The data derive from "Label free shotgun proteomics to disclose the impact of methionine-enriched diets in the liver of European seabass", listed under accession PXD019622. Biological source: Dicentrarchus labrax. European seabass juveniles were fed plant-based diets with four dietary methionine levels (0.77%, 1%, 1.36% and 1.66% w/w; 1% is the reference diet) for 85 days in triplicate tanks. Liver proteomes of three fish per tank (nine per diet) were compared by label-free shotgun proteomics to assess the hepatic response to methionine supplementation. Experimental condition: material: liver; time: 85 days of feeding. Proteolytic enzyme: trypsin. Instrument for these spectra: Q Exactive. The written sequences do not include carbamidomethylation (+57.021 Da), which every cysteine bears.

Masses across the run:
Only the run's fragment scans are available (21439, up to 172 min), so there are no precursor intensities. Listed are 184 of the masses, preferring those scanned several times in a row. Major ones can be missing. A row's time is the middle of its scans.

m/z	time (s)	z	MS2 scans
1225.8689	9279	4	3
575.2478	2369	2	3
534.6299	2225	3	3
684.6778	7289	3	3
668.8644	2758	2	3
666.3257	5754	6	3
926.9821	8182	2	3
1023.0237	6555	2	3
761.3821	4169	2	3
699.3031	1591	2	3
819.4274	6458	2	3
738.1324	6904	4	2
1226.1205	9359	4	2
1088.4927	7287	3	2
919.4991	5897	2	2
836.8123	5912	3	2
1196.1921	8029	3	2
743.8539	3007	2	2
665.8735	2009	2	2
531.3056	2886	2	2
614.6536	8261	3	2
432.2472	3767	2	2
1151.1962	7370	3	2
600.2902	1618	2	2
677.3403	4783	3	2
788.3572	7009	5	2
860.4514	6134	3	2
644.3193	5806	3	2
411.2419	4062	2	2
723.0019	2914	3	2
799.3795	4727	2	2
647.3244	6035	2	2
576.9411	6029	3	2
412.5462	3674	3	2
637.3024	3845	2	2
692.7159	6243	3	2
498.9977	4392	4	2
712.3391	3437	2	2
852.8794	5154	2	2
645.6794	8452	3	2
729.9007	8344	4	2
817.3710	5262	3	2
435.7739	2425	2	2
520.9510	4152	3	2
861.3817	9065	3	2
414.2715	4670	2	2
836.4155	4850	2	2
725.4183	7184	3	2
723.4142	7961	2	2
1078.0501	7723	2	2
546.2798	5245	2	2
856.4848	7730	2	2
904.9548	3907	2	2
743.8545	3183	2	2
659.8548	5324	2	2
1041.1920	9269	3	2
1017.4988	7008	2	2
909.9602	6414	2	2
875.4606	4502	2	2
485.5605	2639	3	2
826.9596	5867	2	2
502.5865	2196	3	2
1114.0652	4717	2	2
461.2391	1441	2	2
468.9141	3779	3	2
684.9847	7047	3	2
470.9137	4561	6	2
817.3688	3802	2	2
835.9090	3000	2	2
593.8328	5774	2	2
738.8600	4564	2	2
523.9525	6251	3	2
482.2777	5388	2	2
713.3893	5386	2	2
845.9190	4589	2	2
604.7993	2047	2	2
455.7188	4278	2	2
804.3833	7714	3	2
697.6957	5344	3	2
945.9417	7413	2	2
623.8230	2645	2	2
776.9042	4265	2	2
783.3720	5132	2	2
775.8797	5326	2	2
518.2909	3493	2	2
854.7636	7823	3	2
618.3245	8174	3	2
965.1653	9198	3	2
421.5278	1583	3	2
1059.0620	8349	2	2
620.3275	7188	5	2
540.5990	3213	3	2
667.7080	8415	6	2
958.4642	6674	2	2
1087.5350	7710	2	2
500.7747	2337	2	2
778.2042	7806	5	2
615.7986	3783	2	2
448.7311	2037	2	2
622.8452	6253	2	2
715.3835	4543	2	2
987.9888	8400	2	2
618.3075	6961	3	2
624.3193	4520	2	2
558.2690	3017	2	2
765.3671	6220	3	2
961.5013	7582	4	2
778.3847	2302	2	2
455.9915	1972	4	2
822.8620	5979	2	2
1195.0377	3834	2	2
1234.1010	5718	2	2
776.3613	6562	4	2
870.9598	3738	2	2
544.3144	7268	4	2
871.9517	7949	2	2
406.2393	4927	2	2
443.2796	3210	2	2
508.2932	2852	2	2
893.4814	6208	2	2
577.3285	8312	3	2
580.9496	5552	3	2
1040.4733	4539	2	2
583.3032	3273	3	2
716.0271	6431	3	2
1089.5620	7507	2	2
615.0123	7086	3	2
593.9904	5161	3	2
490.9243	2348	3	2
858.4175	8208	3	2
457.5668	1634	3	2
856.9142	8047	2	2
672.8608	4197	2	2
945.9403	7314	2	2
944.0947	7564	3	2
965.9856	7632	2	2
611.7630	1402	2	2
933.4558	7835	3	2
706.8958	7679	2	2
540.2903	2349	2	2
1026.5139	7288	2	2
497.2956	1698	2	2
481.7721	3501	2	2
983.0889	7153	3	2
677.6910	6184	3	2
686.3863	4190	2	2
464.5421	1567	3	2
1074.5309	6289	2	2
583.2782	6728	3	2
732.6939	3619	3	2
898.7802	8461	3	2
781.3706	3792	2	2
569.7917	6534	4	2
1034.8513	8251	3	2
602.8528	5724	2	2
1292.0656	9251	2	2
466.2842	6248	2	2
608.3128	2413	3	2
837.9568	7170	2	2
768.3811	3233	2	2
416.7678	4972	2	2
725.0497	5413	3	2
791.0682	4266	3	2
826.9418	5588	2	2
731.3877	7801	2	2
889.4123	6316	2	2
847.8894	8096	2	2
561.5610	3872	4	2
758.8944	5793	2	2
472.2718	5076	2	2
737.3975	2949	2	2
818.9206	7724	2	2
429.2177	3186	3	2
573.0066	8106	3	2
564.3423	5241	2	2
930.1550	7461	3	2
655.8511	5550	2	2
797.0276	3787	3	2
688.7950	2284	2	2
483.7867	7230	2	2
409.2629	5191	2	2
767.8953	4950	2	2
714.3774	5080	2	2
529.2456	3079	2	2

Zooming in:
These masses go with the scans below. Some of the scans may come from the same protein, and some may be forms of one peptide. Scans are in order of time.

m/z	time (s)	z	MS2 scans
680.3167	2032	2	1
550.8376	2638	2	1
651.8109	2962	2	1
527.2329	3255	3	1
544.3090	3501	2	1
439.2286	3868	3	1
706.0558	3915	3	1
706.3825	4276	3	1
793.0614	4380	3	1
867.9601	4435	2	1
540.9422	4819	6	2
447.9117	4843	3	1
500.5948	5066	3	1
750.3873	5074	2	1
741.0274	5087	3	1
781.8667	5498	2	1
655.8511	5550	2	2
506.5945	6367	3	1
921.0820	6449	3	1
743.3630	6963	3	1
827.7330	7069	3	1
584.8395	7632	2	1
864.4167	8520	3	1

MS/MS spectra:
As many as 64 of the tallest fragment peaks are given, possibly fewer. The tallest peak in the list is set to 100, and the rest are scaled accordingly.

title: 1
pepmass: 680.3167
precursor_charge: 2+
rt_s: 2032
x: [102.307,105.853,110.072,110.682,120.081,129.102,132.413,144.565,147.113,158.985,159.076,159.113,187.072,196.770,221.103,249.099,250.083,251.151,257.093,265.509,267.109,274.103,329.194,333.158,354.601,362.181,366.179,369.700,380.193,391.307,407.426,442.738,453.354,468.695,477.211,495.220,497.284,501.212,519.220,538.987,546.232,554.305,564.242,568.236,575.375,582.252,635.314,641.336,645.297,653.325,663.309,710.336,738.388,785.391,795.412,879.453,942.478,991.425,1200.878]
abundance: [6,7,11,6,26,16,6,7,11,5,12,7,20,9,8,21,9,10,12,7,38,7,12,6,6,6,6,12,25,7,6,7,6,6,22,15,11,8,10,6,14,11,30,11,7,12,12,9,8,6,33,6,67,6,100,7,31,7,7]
Peptide call: GESGSFGPSGPAGPR (prob. 99%)
Source protein: Collagen, type I, alpha 2 (A0A8C4H4U5)
Matched peaks: 120.081 immonium F | 159.076 a2 | 187.072 b2 | 274.103 b3 | 329.194 y3 | 369.700 y8 2+ | 497.284 y5 | 554.305 y6 | 641.336 y7 | 738.388 y8 | 795.412 y9 | 942.478 y10

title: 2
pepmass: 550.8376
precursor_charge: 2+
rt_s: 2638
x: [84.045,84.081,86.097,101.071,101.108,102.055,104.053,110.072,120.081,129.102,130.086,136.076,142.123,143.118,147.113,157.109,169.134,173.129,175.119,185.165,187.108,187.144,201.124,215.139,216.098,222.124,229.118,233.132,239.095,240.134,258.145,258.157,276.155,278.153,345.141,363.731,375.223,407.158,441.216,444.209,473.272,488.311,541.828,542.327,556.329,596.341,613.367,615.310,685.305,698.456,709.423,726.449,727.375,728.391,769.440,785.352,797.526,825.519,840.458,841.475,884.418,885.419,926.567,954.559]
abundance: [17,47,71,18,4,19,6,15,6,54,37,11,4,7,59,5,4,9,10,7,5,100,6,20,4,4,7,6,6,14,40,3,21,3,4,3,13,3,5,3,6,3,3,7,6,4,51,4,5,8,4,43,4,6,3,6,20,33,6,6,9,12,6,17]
Peptide call: RLLTEIVEK (prob. 95%)
Source protein: Far upstream element (FUSE) binding protein 1 (A0A8C4IWY9)
Matched peaks: 84.045 immonium E-H2O | 84.081 immonium K-NH3 | 86.097 immonium L/I | 101.108 immonium K | 102.055 immonium E | 129.102 y1-H2O | 130.086 y1-NH3 | 147.113 y1 | 187.144 internal LT-CO | 201.124 internal VE-CO | 215.139 internal LT | 229.118 internal VE | 258.145 y2-H2O | 276.155 y2 | 363.731 b6 2+ | 375.223 y3 | 488.311 y4 | 541.828 precursor-H2O 2+ | 542.327 precursor-NH3 2+ | 596.341 b5-NH3 | 613.367 b5 | 698.456 a6 | 709.423 b6-NH3 | 726.449 b6 | 797.526 a7 | 825.519 b7 | 926.567 a8 | 954.559 b8

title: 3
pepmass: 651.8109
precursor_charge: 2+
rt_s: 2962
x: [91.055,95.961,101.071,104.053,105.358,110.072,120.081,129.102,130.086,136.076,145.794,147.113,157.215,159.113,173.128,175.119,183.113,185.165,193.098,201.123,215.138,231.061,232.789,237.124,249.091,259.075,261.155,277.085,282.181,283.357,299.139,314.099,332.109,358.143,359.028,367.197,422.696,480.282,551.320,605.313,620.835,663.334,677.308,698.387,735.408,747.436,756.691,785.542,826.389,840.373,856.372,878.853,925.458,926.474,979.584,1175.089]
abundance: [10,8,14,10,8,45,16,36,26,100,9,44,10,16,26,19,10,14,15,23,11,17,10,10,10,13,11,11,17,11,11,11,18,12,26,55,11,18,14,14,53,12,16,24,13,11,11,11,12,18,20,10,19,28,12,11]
Peptide call: M(ox)TQNNFAIGYK (prob. 99%)
Source protein: Non-selective voltage-gated ion channel VDAC2 (vdac2, A0A8C4GVP1)
Matched peaks: 101.071 immonium Q | 104.053 immonium M | 120.081 immonium F | 129.102 y1-H2O | 130.086 y1-NH3 | 136.076 immonium Y | 147.113 y1 | 249.091 b2 | 367.197 y3 | 480.282 y4 | 551.320 y5 | 698.387 y6 | 926.474 y8

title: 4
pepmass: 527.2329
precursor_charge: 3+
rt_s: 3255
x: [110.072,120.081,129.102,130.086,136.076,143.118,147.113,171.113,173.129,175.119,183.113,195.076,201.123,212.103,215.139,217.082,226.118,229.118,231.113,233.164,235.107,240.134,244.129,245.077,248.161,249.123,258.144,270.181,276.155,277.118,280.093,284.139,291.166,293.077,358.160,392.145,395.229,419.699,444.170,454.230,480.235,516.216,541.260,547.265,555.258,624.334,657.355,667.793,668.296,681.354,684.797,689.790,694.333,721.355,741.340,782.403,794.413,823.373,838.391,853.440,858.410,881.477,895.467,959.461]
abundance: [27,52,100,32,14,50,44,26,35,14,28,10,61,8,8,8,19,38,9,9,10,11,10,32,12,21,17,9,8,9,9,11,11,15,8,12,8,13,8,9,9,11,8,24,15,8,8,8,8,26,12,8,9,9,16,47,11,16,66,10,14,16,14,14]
Peptide call: NPDGDDKPWCFTK (prob. 99%)
Source protein: trypsin (A0A8C4DH66)
Matched peaks: 120.081 immonium F | 129.102 y1-H2O | 130.086 y1-NH3 | 147.113 y1 | 195.076 b2-NH3 | 212.103 b2 | 248.161 y2 | 395.229 y3 | 419.699 y6 2+ | 444.170 internal PWC | 541.260 y8 2+ | 555.258 y4 | 684.797 y11 2+ | 741.340 y5 | 838.391 y6
Another precursor seems to contribute: LDEFITHNM(ox)ALEK [z=3] - 229.118 b2 | 276.155 y2 | 358.160 b3 | 721.355 y6 | 858.410 y7 | 959.461 y8

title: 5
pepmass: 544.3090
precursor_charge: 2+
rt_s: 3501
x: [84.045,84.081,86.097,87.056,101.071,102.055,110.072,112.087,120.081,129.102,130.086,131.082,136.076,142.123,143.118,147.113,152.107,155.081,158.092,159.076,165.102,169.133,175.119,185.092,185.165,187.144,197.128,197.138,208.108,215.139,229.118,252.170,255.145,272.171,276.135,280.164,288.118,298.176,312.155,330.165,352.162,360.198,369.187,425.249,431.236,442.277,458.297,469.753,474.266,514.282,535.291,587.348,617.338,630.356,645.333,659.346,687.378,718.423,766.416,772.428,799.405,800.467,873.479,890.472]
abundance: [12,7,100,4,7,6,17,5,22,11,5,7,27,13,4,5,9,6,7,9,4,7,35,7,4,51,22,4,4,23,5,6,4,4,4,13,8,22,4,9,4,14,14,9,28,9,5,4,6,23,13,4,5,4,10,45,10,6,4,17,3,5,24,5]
Peptide call: LTTLDIAANR (prob. 99%)
Source protein: Protein phosphatase 1 regulatory subunit 7 (ppp1r7, A0A8C4EBE5)
Matched peaks: 86.097 immonium L/I | 87.056 immonium N | 112.087 immonium R-NH3 | 158.092 y1-NH3 | 175.119 y1 | 187.144 a2 | 197.128 b2-H2O | 215.139 b2 | 229.118 internal LD | 298.176 b3-H2O | 312.155 internal TLD-H2O | 330.165 internal TLD | 360.198 y3 | 431.236 y4 | 659.346 y6 | 772.428 y7 | 873.479 y8

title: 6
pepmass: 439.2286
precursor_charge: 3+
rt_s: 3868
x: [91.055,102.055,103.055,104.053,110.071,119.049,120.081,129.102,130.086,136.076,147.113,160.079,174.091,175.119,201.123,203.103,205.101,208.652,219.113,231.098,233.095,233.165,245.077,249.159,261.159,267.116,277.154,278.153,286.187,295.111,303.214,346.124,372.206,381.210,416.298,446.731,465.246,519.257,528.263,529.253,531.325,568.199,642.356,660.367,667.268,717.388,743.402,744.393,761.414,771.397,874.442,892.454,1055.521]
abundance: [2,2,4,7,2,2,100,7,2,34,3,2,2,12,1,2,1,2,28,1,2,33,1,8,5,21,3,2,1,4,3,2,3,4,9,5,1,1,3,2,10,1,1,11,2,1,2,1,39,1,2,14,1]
Peptide call: FLYMTEDLKR (prob. 99%)
Source protein: Glutathione S-transferase kappa (LOC127366841, A0A8C4DIA0)
Matched peaks: 102.055 immonium E | 104.053 immonium M | 120.081 immonium F | 136.076 immonium Y | 175.119 y1 | 203.103 internal TE-CO | 205.101 internal MT-CO | 208.652 y3 2+ | 231.098 internal TE | 233.095 internal MT | 233.165 a2 | 245.077 internal ED | 249.159 internal LY-CO | 261.159 b2 | 267.116 internal YM-CO | 277.154 internal LY | 286.187 y2-NH3 | 295.111 internal YM | 303.214 y2 | 346.124 internal TED | 372.206 y6-H2O 2+ | 381.210 y6 2+ | 416.298 y3 | 446.731 y7 2+ | 519.257 y8-H2O 2+ | 528.263 y8 2+ | 531.325 y4 | 642.356 y5-H2O | 660.367 y5 | 743.402 y6-H2O | 744.393 y6-NH3 | 761.414 y6 | 874.442 y7-H2O | 892.454 y7 | 1055.521 y8

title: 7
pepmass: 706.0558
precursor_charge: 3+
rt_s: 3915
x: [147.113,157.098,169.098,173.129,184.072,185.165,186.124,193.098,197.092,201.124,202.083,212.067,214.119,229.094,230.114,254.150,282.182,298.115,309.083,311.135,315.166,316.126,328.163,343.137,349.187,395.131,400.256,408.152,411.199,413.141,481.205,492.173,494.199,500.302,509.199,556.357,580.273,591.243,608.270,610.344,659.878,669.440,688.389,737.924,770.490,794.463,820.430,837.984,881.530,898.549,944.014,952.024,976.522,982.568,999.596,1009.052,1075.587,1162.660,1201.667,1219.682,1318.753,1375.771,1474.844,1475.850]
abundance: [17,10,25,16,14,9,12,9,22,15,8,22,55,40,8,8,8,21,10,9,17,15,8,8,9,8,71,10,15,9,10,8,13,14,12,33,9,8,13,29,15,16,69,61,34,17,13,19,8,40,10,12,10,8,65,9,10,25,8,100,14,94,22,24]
Peptide call: VNNNSLVGVGYTQTLRPGVK (prob. 99%)
Source protein: Non-selective voltage-gated ion channel VDAC2 (vdac2, A0A8C4GVP1)
Matched peaks: 147.113 y1 | 157.098 internal VG | 173.129 internal SL-CO | 184.072 internal NS-H2O | 186.124 a2 | 197.092 b2-NH3 | 201.124 internal SL | 202.083 internal NS | 214.119 b2 | 229.094 internal NN | 230.114 internal TQ | 254.150 internal PGV | 298.115 internal NNS-H2O | 311.135 b3-NH3 | 315.166 internal NSL | 316.126 internal NNS | 328.163 b3 | 343.137 internal NNN | 400.256 y4 | 500.302 y9 2+ | 556.357 y5 | 610.344 y11 2+ | 659.878 y12 2+ | 669.440 y6 | 688.389 y13 2+ | 737.924 y14 2+ | 770.490 y7 | 794.463 y15 2+ | 837.984 y16 2+ | 881.530 y8-NH3 | 898.549 y8 | 952.024 y18 2+ | 976.522 b19-H2O 2+ | 982.568 y9-NH3 | 999.596 y9 | 1009.052 y19 2+ | 1162.660 y10 | 1201.667 y11-H2O | 1219.682 y11 | 1318.753 y12 | 1375.771 y13 | 1474.844 y14 | 1475.850 y14 13C

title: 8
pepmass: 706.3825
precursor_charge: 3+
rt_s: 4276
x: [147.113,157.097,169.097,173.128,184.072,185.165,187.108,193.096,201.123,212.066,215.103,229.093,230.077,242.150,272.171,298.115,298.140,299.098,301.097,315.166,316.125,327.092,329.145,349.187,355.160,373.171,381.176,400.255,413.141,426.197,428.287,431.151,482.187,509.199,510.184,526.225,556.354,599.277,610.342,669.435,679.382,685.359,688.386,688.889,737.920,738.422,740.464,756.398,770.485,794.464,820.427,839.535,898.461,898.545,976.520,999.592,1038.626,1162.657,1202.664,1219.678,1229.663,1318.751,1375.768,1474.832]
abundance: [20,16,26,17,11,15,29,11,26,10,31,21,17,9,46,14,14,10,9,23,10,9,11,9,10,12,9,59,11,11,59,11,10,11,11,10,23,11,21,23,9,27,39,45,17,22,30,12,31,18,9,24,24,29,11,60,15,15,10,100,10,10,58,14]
Against scan 7, this peptide measures about 0.98 Da heavier. Shared peaks include that scan's y11, y11 2+, y12, y13, y13 2+, y14, y14 2+ and y15 2+. Moved by the same mass: that scan's b2 to 215.103, b3 to 329.145.
Peptide call: VN(deam)NNSLVGVGYTQTLRPGVK (prob. 95%)
Source protein: Non-selective voltage-gated ion channel VDAC2 (vdac2, A0A8C4GVP1)
Matched peaks: 147.113 y1 | 157.097 internal VG | 173.128 internal SL-CO | 187.108 a2 | 201.123 internal SL | 215.103 b2 | 229.093 internal NN | 230.077 internal N(deam)N | 298.115 internal NNS-H2O | 315.166 internal NSL | 316.125 internal NNS | 329.145 b3 | 400.255 y4 | 431.151 internal N(deam)NNS | 556.354 y5 | 610.342 y11 2+ | 669.435 y6 | 679.382 y13-H2O 2+ | 688.386 y13 2+ | 688.889 y13 2+ 13C | 737.920 y14 2+ | 738.422 y14 2+ 13C | 770.485 y7 | 794.464 y15 2+ | 898.461 b9 | 898.545 y8 | 999.592 y9 | 1162.657 y10 | 1219.678 y11 | 1318.751 y12 | 1375.768 y13 | 1474.832 y14

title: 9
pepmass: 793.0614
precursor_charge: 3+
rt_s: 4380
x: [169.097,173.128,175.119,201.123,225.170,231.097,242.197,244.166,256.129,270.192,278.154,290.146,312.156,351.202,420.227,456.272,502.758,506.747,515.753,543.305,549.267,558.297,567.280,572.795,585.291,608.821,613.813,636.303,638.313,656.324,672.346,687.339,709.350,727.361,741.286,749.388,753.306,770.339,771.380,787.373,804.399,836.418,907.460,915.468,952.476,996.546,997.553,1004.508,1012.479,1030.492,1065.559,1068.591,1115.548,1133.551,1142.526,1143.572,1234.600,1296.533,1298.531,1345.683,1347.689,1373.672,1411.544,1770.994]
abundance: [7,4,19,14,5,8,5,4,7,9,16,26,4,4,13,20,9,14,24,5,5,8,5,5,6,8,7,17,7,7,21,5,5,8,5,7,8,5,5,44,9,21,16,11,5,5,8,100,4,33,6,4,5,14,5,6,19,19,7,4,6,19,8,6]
Peptide call: RIWSEDKDITEPASLSEAAMK (prob. 99%)
Source protein: Glutathione S-transferase kappa (LOC127366841, A0A8C4DIA0)
Matched peaks: 169.097 internal PA | 173.128 internal SL-CO | 201.123 internal SL | 231.097 internal TE | 242.197 a2 | 256.129 internal PAS | 270.192 b2 | 278.154 y2 | 420.227 y4 | 456.272 b3 | 502.758 y10 2+ | 506.747 b8-H2O 2+ | 515.753 b8 2+ | 543.305 b4 | 549.267 y5 | 567.280 y11 2+ | 585.291 internal PASLSE | 613.813 b10-H2O 2+ | 636.303 y6 | 672.346 b5 | 687.339 b11 2+ | 749.388 y7 | 770.339 b6-NH3 | 771.380 b13 2+ | 787.373 b6 | 836.418 y8 | 907.460 y9 | 915.468 b7 | 1004.508 y10 | 1012.479 b8-H2O | 1030.492 b8 | 1115.548 y11-H2O | 1133.551 y11 | 1143.572 b9 | 1234.600 y12 | 1345.683 a11 | 1347.689 y13 | 1373.672 b11

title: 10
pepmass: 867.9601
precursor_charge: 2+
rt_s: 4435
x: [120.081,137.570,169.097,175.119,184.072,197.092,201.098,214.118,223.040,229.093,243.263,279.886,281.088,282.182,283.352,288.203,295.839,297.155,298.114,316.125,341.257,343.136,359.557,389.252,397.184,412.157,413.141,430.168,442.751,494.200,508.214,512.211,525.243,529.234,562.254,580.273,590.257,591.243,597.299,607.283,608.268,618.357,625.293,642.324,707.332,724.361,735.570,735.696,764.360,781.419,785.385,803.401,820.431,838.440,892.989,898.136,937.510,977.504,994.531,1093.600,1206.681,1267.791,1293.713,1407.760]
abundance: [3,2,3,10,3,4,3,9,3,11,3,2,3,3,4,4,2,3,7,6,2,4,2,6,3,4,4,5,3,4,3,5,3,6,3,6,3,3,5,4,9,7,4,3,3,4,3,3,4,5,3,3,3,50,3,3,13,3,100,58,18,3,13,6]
Against scan 7, this peptide measures about 381.24 Da lighter. The peaks in common include that scan's b2. Moved by the same mass: scan 7's y5 to 175.119 (y1 here), y6 to 288.203 (y2 here), y7 to 389.252 (y3 here), y9 to 618.357 (y5 here), y10 to 781.419 (y6 here).
Peptide call: VNNNSLVGVGYTQTLR (prob. 99%)
Source protein: Non-selective voltage-gated ion channel VDAC2 (vdac2, A0A8C4GVP1)
Matched peaks: 175.119 y1 | 197.092 b2-NH3 | 201.098 internal NN-CO | 214.118 b2 | 229.093 internal NN | 288.203 y2 | 298.114 internal NNS-H2O | 316.125 internal NNS | 343.136 internal NNN | 389.252 y3 | 430.168 internal NNNS | 512.211 b5-NH3 | 529.234 b5 | 618.357 y5 | 625.293 b6-NH3 | 642.324 b6 | 724.361 b7-NH3 | 781.419 y6 | 820.431 y7-H2O | 838.440 y7 | 937.510 y8 | 977.504 y9-NH3 | 994.531 y9 | 1093.600 y10 | 1206.681 y11 | 1293.713 y12 | 1407.760 y13

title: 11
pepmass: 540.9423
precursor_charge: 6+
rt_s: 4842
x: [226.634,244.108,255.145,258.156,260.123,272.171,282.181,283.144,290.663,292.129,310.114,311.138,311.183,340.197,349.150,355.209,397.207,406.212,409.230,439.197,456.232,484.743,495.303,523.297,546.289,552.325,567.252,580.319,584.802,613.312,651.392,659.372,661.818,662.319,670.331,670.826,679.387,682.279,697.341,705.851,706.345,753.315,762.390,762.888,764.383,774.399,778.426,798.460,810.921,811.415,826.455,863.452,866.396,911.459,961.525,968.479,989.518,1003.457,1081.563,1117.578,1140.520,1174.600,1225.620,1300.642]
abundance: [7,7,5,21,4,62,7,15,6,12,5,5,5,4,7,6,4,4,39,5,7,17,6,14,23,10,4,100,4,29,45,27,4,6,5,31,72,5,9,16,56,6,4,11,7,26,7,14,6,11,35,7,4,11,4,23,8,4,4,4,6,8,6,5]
Peptide call: none found

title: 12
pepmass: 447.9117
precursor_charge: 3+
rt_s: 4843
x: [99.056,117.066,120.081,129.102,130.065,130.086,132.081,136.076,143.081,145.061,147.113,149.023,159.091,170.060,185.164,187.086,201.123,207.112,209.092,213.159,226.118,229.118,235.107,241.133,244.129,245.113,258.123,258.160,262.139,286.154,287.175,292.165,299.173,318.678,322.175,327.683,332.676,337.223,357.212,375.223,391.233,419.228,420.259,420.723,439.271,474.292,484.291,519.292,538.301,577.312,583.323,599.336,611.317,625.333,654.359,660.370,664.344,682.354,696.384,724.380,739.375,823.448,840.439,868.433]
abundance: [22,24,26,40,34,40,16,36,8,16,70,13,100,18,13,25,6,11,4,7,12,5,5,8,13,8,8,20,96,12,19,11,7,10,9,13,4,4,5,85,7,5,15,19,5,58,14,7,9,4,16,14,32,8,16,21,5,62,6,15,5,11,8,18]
Peptide call: none found

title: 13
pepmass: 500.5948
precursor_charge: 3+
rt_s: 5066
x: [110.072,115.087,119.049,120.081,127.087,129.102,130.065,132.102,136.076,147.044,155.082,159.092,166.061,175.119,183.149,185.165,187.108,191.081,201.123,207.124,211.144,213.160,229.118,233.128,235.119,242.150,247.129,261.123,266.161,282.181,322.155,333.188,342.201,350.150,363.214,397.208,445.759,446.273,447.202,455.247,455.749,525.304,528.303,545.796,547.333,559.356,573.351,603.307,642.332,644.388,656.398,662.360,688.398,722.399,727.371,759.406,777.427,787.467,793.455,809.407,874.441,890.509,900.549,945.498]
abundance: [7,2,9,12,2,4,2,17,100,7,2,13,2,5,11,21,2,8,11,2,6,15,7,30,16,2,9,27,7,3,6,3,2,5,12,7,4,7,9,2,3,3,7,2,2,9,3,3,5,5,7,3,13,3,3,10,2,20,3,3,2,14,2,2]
Peptide call: YPYWPHKPIADL (prob. 99%)
Source protein: ATP synthase subunit d, mitochondrial (atp5pd, A0A8P4KGJ6)
Matched peaks: 110.072 immonium H | 132.102 y1 | 136.076 immonium Y | 159.092 immonium W | 183.149 internal PI-CO | 207.124 internal PH-CO | 211.144 internal PI | 229.118 y2-H2O | 233.128 a2 | 235.119 internal PH | 247.129 y2 | 261.123 b2 | 266.161 internal HK | 282.181 internal PIA | 322.155 internal YW-CO | 350.150 internal YW | 363.214 internal PHK | 397.208 internal PIAD | 445.759 y8 2+ | 447.202 internal PYW | 528.303 y5 | 573.351 internal PHKPI | 644.388 internal PHKPIA | 656.398 y6 | 793.455 y7 | 809.407 internal PYWPHK | 890.509 y8
Another precursor seems to contribute: VLVEILASR [z=2] - 175.119 y1 | 213.160 b2 | 333.188 y3 | 446.273 y4 | 559.356 y5 | 688.398 y6 | 787.467 y7 | 900.549 y8

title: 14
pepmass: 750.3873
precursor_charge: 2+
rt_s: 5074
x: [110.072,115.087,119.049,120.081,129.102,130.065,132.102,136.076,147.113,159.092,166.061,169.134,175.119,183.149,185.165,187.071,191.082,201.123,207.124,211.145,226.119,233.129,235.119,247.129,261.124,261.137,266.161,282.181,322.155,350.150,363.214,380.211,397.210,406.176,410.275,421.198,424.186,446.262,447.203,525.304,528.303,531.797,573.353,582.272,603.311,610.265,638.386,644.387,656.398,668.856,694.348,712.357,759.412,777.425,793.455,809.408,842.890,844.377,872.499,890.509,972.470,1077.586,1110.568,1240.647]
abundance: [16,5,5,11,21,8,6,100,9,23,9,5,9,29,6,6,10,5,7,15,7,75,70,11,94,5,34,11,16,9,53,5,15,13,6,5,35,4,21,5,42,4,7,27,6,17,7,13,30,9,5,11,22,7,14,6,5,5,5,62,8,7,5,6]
Same neutral mass as scan 13, in a different charge state and at about the same time. Recurring here: scan 13's b2, y1, y2, y5, y6, y7 and y8.
Peptide call: YPYWPHKPIADL (prob. 99%)
Source protein: ATP synthase subunit d, mitochondrial (atp5pd, A0A8P4KGJ6)
Matched peaks: 110.072 immonium H | 132.102 y1 | 136.076 immonium Y | 159.092 immonium W | 183.149 internal PI-CO | 187.071 internal AD | 207.124 internal PH-CO | 211.145 internal PI | 233.129 a2 | 235.119 internal PH | 247.129 y2 | 261.124 b2 | 266.161 internal HK | 282.181 internal PIA | 322.155 internal YW-CO | 350.150 internal YW | 363.214 internal PHK | 397.210 internal PIAD | 406.176 b3-H2O | 410.275 internal KPIA | 421.198 internal WPH | 424.186 b3 | 447.203 internal PYW | 528.303 y5 | 573.353 internal PHKPI | 582.272 a4 | 610.265 b4 | 638.386 y6-H2O | 644.387 internal PHKPIA | 656.398 y6 | 668.856 y11 2+ | 793.455 y7 | 809.408 internal PYWPHK | 844.377 b6 | 872.499 y8-H2O | 890.509 y8 | 972.470 b7

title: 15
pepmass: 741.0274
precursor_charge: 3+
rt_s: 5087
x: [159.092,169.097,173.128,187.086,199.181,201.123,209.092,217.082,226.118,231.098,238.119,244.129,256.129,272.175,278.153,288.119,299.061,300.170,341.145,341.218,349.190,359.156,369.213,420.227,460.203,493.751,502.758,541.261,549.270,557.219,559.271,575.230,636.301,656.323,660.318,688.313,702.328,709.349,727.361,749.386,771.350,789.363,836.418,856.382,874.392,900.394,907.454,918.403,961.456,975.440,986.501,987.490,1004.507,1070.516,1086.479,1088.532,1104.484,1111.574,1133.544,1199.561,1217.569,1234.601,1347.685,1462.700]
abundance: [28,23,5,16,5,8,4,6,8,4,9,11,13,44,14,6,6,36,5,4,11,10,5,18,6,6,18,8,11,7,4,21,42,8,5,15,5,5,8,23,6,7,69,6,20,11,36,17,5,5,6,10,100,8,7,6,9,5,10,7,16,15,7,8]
Relative to scan 9, the neutral mass is about 156.10 Da lighter. The peaks in common include that scan's y7, y8, y9, y10, y10 2+, y11, y12 and y13. Shifted by that mass: that scan's b3 to 300.170 (b2 here), b8 to 874.392 (b7 here), b11 to 1217.569 (b10 here).
Peptide call: IWSEDKDITEPASLSEAAMK (prob. 99%)
Source protein: Glutathione S-transferase kappa (LOC127366841, A0A8C4DIA0)
Matched peaks: 159.092 immonium W | 169.097 internal PA | 173.128 internal SL-CO | 201.123 internal SL | 217.082 internal SE | 231.098 internal TE | 238.119 internal PAS-H2O | 244.129 internal DK | 256.129 internal PAS | 272.175 a2 | 278.153 y2 | 288.119 internal SEA | 300.170 b2 | 349.190 y3 | 359.156 internal DKD | 369.213 internal PASL | 420.227 y4 | 460.203 internal SEDK | 493.751 y10-H2O 2+ | 502.758 y10 2+ | 549.270 y5 | 636.301 y6 | 749.386 y7 | 836.418 y8 | 856.382 b7-H2O | 874.392 b7 | 907.454 y9 | 961.456 y18 2+ | 986.501 y10-H2O | 1004.507 y10 | 1070.516 b9-H2O | 1088.532 b9 | 1133.544 y11 | 1199.561 b10-H2O | 1217.569 b10 | 1234.601 y12 | 1347.685 y13 | 1462.700 y14

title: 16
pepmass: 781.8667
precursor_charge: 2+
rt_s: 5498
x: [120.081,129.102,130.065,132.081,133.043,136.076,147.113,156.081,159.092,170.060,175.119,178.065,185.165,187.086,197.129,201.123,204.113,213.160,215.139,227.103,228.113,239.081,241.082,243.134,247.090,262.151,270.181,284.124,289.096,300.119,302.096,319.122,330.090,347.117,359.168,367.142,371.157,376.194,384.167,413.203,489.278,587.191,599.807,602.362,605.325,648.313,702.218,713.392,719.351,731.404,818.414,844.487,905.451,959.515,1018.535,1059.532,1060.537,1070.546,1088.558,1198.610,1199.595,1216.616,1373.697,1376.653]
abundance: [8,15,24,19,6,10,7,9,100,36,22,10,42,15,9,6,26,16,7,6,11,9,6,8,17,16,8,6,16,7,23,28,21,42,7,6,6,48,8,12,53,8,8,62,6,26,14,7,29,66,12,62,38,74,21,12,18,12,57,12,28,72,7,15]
Peptide call: WCQEDLELINSR (prob. 99%)
Source protein: Mevalonate kinase (mvk, A0A8C4IFH7)
Matched peaks: 133.043 immonium C(cam) | 159.092 immonium W | 175.119 y1 | 243.134 internal LE | 262.151 y2 | 289.096 internal CQ | 319.122 a2 | 347.117 b2 | 359.168 y3-NH3 | 376.194 y3 | 489.278 y4 | 587.191 b4-NH3 | 599.807 y10-H2O 2+ | 602.362 y5 | 702.218 b5-NH3 | 713.392 y6-H2O | 731.404 y6 | 844.487 y7 | 959.515 y8 | 1070.546 y9-H2O | 1088.558 y9 | 1198.610 y10-H2O | 1199.595 y10-NH3 | 1216.616 y10 | 1376.653 y11
Another precursor seems to contribute: ITESLLSVAPSGMTR [z=2] - 215.139 b2 | 648.313 y6 | 719.351 y7 | 818.414 y8 | 905.451 y9 | 1018.535 y10

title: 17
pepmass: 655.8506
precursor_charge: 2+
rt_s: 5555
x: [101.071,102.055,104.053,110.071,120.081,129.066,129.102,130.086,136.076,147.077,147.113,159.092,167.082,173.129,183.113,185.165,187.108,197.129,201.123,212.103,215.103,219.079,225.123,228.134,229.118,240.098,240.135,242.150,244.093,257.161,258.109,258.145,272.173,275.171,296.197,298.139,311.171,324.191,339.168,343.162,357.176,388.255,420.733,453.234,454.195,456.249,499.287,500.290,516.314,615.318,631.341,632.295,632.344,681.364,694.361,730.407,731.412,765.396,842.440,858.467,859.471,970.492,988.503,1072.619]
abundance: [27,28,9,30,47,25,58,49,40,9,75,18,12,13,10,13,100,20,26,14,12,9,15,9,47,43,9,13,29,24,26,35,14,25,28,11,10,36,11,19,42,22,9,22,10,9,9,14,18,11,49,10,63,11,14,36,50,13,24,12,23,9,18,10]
Peptide call: (pyro)-QLVEQVDQIQK (prob. 99%)
Source protein: GOLD domain-containing protein (LOC127374617, A0A8P4KFT0)
Matched peaks: 101.071 immonium Q | 102.055 immonium E | 129.102 y1-H2O | 130.086 y1-NH3 | 147.113 y1 | 197.129 a2 | 225.123 b2 | 257.161 y2-H2O | 258.145 y2-NH3 | 275.171 y2 | 296.197 a3 | 324.191 b3 | 339.168 internal VEQ-H2O | 343.162 internal QVD | 357.176 internal VEQ | 388.255 y3 | 420.733 y7-H2O 2+ | 453.234 b4 | 499.287 y4-NH3 | 516.314 y4 | 631.341 y5 | 730.407 y6 | 858.467 y7 | 970.492 y8-NH3

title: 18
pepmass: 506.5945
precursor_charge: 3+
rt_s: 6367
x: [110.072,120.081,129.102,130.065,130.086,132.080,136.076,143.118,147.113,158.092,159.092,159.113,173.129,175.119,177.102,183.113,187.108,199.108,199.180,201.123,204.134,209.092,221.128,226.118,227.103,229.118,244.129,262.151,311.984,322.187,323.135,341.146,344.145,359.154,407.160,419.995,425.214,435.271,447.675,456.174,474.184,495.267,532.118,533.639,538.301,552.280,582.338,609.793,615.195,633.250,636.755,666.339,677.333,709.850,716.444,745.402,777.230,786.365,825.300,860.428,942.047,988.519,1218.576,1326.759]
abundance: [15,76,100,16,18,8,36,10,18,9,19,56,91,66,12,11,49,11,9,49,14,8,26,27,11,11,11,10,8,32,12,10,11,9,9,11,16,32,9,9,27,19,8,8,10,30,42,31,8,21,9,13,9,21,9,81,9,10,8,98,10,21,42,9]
Peptide call: VSLDDKDYFLFR (prob. 99%)
Source protein: 10 kDa heat shock protein, mitochondrial (A0A8K2A5H0)
Matched peaks: 120.081 immonium F | 136.076 immonium Y | 158.092 y1-NH3 | 159.113 a2 | 173.129 internal SL-CO | 175.119 y1 | 183.113 internal SL-H2O | 187.108 b2 | 201.123 internal SL | 229.118 internal LD | 244.129 internal DK | 322.187 y2 | 344.145 internal LDD | 359.154 internal DDK | 435.271 y3 | 474.184 internal DDKD | 552.280 y8 2+ | 582.338 y4 | 609.793 y9 2+ | 666.339 y10 2+ | 709.850 y11 2+ | 745.402 y5 | 860.428 y6 | 988.519 y7 | 1218.576 y9

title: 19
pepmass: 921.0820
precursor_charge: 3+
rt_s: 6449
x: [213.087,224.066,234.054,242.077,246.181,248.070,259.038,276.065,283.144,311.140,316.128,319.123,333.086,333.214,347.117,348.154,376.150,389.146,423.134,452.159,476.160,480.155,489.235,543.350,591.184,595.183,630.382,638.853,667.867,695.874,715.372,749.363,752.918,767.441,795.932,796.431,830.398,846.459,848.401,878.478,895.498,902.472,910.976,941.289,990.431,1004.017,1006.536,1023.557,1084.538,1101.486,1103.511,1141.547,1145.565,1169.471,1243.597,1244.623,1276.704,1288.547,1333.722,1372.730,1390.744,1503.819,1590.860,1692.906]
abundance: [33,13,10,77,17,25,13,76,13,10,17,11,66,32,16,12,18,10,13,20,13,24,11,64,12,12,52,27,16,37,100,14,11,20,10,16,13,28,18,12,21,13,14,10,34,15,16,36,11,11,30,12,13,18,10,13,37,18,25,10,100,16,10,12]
Peptide call: DCGFDCWETSIGGPGVQQHSPLSVK (prob. 99%)
Source protein: Mevalonate kinase (mvk, A0A8C4IFH7)
Matched peaks: 246.181 y2 | 248.070 a2 | 276.065 b2 | 316.128 internal WE | 319.123 internal CW-CO | 333.086 b3 | 333.214 y3 | 347.117 internal CW | 423.134 internal FDC | 452.159 a4 | 476.160 internal CWE | 480.155 b4 | 543.350 y5 | 591.184 internal DCWE | 595.183 b5 | 630.382 y6 | 638.853 y12 2+ | 695.874 y14 2+ | 767.441 y7 | 795.932 y16 2+ | 796.431 y16 2+ 13C | 846.459 y17 2+ | 878.478 y8-NH3 | 895.498 y8 | 902.472 y18-NH3 2+ | 910.976 y18 2+ | 941.289 b7 | 1004.017 y19 2+ | 1006.536 y9-NH3 | 1023.557 y9 | 1141.547 y21 2+ | 1243.597 y23 2+ | 1276.704 y12 | 1333.722 y13 | 1372.730 y14-H2O | 1390.744 y14 | 1503.819 y15 | 1590.860 y16

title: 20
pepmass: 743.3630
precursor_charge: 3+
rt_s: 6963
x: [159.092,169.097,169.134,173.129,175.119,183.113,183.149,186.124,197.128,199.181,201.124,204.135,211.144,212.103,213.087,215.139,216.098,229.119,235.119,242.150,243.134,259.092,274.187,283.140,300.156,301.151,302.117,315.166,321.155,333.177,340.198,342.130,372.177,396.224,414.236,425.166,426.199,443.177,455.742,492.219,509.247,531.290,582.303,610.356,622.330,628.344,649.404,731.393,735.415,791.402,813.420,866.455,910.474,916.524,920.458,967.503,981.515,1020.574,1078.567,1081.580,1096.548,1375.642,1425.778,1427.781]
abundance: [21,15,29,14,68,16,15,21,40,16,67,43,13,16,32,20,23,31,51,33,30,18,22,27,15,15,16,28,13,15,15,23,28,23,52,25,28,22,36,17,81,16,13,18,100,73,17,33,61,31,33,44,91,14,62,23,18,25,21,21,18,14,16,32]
Peptide call: KCFIEEIPDETMIIGNYR (prob. 90%)
Source protein: GOLD domain-containing protein (LOC127374617, A0A8P4KFT0)
Matched peaks: 175.119 y1 | 321.155 y2-NH3 | 342.130 internal PDE | 372.177 internal IEE | 443.177 internal PDET | 492.219 y4-NH3 | 509.247 y4 | 622.330 y5 | 735.415 y6 | 866.455 y7 | 920.458 b7 | 967.503 y8 | 1096.548 y9

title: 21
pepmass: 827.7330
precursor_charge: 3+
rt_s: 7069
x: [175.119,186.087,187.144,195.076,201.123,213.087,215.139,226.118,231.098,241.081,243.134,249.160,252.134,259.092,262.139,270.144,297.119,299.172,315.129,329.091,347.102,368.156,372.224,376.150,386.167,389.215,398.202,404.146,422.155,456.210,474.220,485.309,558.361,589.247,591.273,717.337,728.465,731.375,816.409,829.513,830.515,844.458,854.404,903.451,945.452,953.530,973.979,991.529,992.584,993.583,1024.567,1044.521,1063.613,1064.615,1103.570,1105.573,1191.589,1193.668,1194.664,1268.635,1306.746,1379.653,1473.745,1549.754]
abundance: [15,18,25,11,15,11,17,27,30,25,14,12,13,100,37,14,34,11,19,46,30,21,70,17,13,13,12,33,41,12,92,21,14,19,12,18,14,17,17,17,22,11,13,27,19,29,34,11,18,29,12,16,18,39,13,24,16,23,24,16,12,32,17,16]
Peptide call: EEYLPATQGLGMFVEVKDPDDK (prob. 99%)
Source protein: GOLD domain-containing protein (LOC127374617, A0A8P4KFT0)
Matched peaks: 231.098 a2 | 241.081 b2-H2O | 252.134 internal PAT-H2O | 259.092 b2 | 262.139 y2 | 270.144 internal PAT | 299.172 internal QGL | 398.202 internal PATQ | 404.146 b3-H2O | 422.155 b3 | 456.210 y4-H2O | 474.220 y4 | 589.247 y5 | 717.337 y6 | 816.409 y7 | 945.452 y8 | 973.979 y18 2+ | 1044.521 y9 | 1191.589 y10 | 1379.653 y12 | 1549.754 y14

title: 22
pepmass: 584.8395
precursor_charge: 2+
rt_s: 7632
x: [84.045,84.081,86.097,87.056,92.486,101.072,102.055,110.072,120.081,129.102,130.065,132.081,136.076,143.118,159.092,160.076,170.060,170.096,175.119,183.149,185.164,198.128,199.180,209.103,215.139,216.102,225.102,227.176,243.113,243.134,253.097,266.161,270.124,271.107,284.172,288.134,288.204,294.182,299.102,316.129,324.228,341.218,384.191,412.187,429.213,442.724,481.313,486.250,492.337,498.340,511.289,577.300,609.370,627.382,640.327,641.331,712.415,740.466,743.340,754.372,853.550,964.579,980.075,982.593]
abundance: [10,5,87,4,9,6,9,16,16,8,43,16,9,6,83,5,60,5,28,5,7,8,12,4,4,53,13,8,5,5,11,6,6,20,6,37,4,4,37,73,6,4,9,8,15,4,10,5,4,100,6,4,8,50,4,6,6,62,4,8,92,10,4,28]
Peptide call: WELIEPLLR (prob. 99%)
Source protein: Polypeptide N-acetylgalactosaminyltransferase (galnt16, A0A8C4F3W1)
Matched peaks: 84.045 immonium E-H2O | 86.097 immonium L/I | 102.055 immonium E | 159.092 immonium W | 175.119 y1 | 199.180 internal LI-CO | 215.139 internal EL-CO | 227.176 internal LI | 243.134 internal EL | 288.134 a2 | 288.204 y2 | 316.129 b2 | 324.228 internal PLL | 429.213 b3 | 481.313 y4-NH3 | 498.340 y4 | 609.370 y5-H2O | 627.382 y5 | 740.466 y6 | 853.550 y7 | 964.579 y8-H2O | 982.593 y8

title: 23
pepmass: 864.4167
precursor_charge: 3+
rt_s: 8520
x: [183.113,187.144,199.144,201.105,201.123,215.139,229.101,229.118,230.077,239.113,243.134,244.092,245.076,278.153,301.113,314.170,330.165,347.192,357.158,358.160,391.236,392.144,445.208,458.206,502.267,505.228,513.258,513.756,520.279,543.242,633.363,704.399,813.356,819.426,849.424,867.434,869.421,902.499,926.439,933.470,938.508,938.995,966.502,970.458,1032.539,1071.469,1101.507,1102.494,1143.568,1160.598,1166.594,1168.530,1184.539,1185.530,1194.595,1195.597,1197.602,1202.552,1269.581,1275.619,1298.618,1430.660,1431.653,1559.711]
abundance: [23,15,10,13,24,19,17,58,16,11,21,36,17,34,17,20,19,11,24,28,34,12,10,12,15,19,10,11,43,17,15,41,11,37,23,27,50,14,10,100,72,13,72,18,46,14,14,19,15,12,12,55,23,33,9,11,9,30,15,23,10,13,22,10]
Peptide call: RLAEYFSVPMQTPSDPFEAMFK (prob. 90%)
Source protein: Glutathione S-transferase kappa (LOC127366841, A0A8C4DIA0)
Matched peaks: 849.424 b7-H2O | 867.434 b7 | 869.421 y7 | 938.508 a8 | 966.502 b8 | 1166.594 a10 | 1168.530 y10 | 1194.595 b10 | 1195.597 b10 13C | 1269.581 y11
Another precursor seems to contribute: LDEFITHNMTLDQVNDAIELMK [z=3] - 229.118 b2 | 278.153 y2 | 358.160 b3 | 391.236 y3 | 505.228 b4 | 520.279 y4 | 633.363 y5 | 704.399 y6 | 819.426 y7 | 933.470 y8 | 970.458 b8 | 1032.539 y9 | 1101.507 b9 | 1160.598 y10 | 1202.552 b10 | 1275.619 y11 | 1430.660 b12

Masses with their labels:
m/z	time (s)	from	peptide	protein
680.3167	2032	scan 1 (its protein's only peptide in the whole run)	GESGSFGPSGPAGPR	Collagen, type I, alpha 2 (A0A8C4H4U5) (rests on one peptide)
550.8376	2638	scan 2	RLLTEIVEK	Far upstream element (FUSE) binding protein 1 (A0A8C4IWY9)
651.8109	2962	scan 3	M(ox)TQNNFAIGYK	vdac2
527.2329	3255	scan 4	NPDGDDKPWCFTK	trypsin (A0A8C4DH66)
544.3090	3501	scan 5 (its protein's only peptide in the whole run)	LTTLDIAANR	ppp1r7 (rests on one peptide)
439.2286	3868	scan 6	FLYMTEDLKR	Glutathione S-transferase kappa (A0A8C4DIA0)
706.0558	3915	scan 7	VNNNSLVGVGYTQTLRPGVK	vdac2
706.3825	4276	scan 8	VN(deam)NNSLVGVGYTQTLRPGVK	vdac2
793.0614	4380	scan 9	RIWSEDKDITEPASLSEAAMK	Glutathione S-transferase kappa (A0A8C4DIA0)
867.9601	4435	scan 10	VNNNSLVGVGYTQTLR	vdac2
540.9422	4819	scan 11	unknown	-
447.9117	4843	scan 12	unknown	-
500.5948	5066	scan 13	YPYWPHKPIADL	atp5pd
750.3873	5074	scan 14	YPYWPHKPIADL	atp5pd
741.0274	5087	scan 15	IWSEDKDITEPASLSEAAMK	Glutathione S-transferase kappa (A0A8C4DIA0)
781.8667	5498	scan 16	WCQEDLELINSR	mvk
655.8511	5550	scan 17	(pyro)-QLVEQVDQIQK	GOLD domain-containing protein (A0A8P4KFT0)
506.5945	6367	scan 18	VSLDDKDYFLFR	10 kDa heat shock protein, mitochondrial (A0A8K2A5H0)
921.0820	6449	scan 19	DCGFDCWETSIGGPGVQQHSPLSVK	mvk
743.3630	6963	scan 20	KCFIEEIPDETMIIGNYR	GOLD domain-containing protein (A0A8P4KFT0)
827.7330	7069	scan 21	EEYLPATQGLGMFVEVKDPDDK	GOLD domain-containing protein (A0A8P4KFT0)
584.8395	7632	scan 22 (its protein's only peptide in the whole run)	WELIEPLLR	galnt16 (rests on one peptide)
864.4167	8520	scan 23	RLAEYFSVPMQTPSDPFEAMFK	Glutathione S-transferase kappa (A0A8C4DIA0)

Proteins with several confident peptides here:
- Scans 3, 7, 8 and 10: 3 peptides of Non-selective voltage-gated ion channel VDAC2 (vdac2, A0A8C4GVP1). These scans cover residues 232-242 and 305-324 of its 351 residues.
- Scans 6, 9, 15 and 23: 4 peptides of Glutathione S-transferase kappa (LOC127366841, A0A8C4DIA0). These scans cover residues 62-92 and 126-146 of its 228 residues.
- Scans 16 and 19: 2 peptides of Mevalonate kinase (mvk, A0A8C4IFH7). These scans cover residues 174-185 and 360-384 of its 394 residues.
- Scans 17, 20 and 21: 3 peptides of GOLD domain-containing protein (LOC127374617, A0A8P4KFT0). These scans cover residues 36-53, 62-83 and 158-168 of its 223 residues.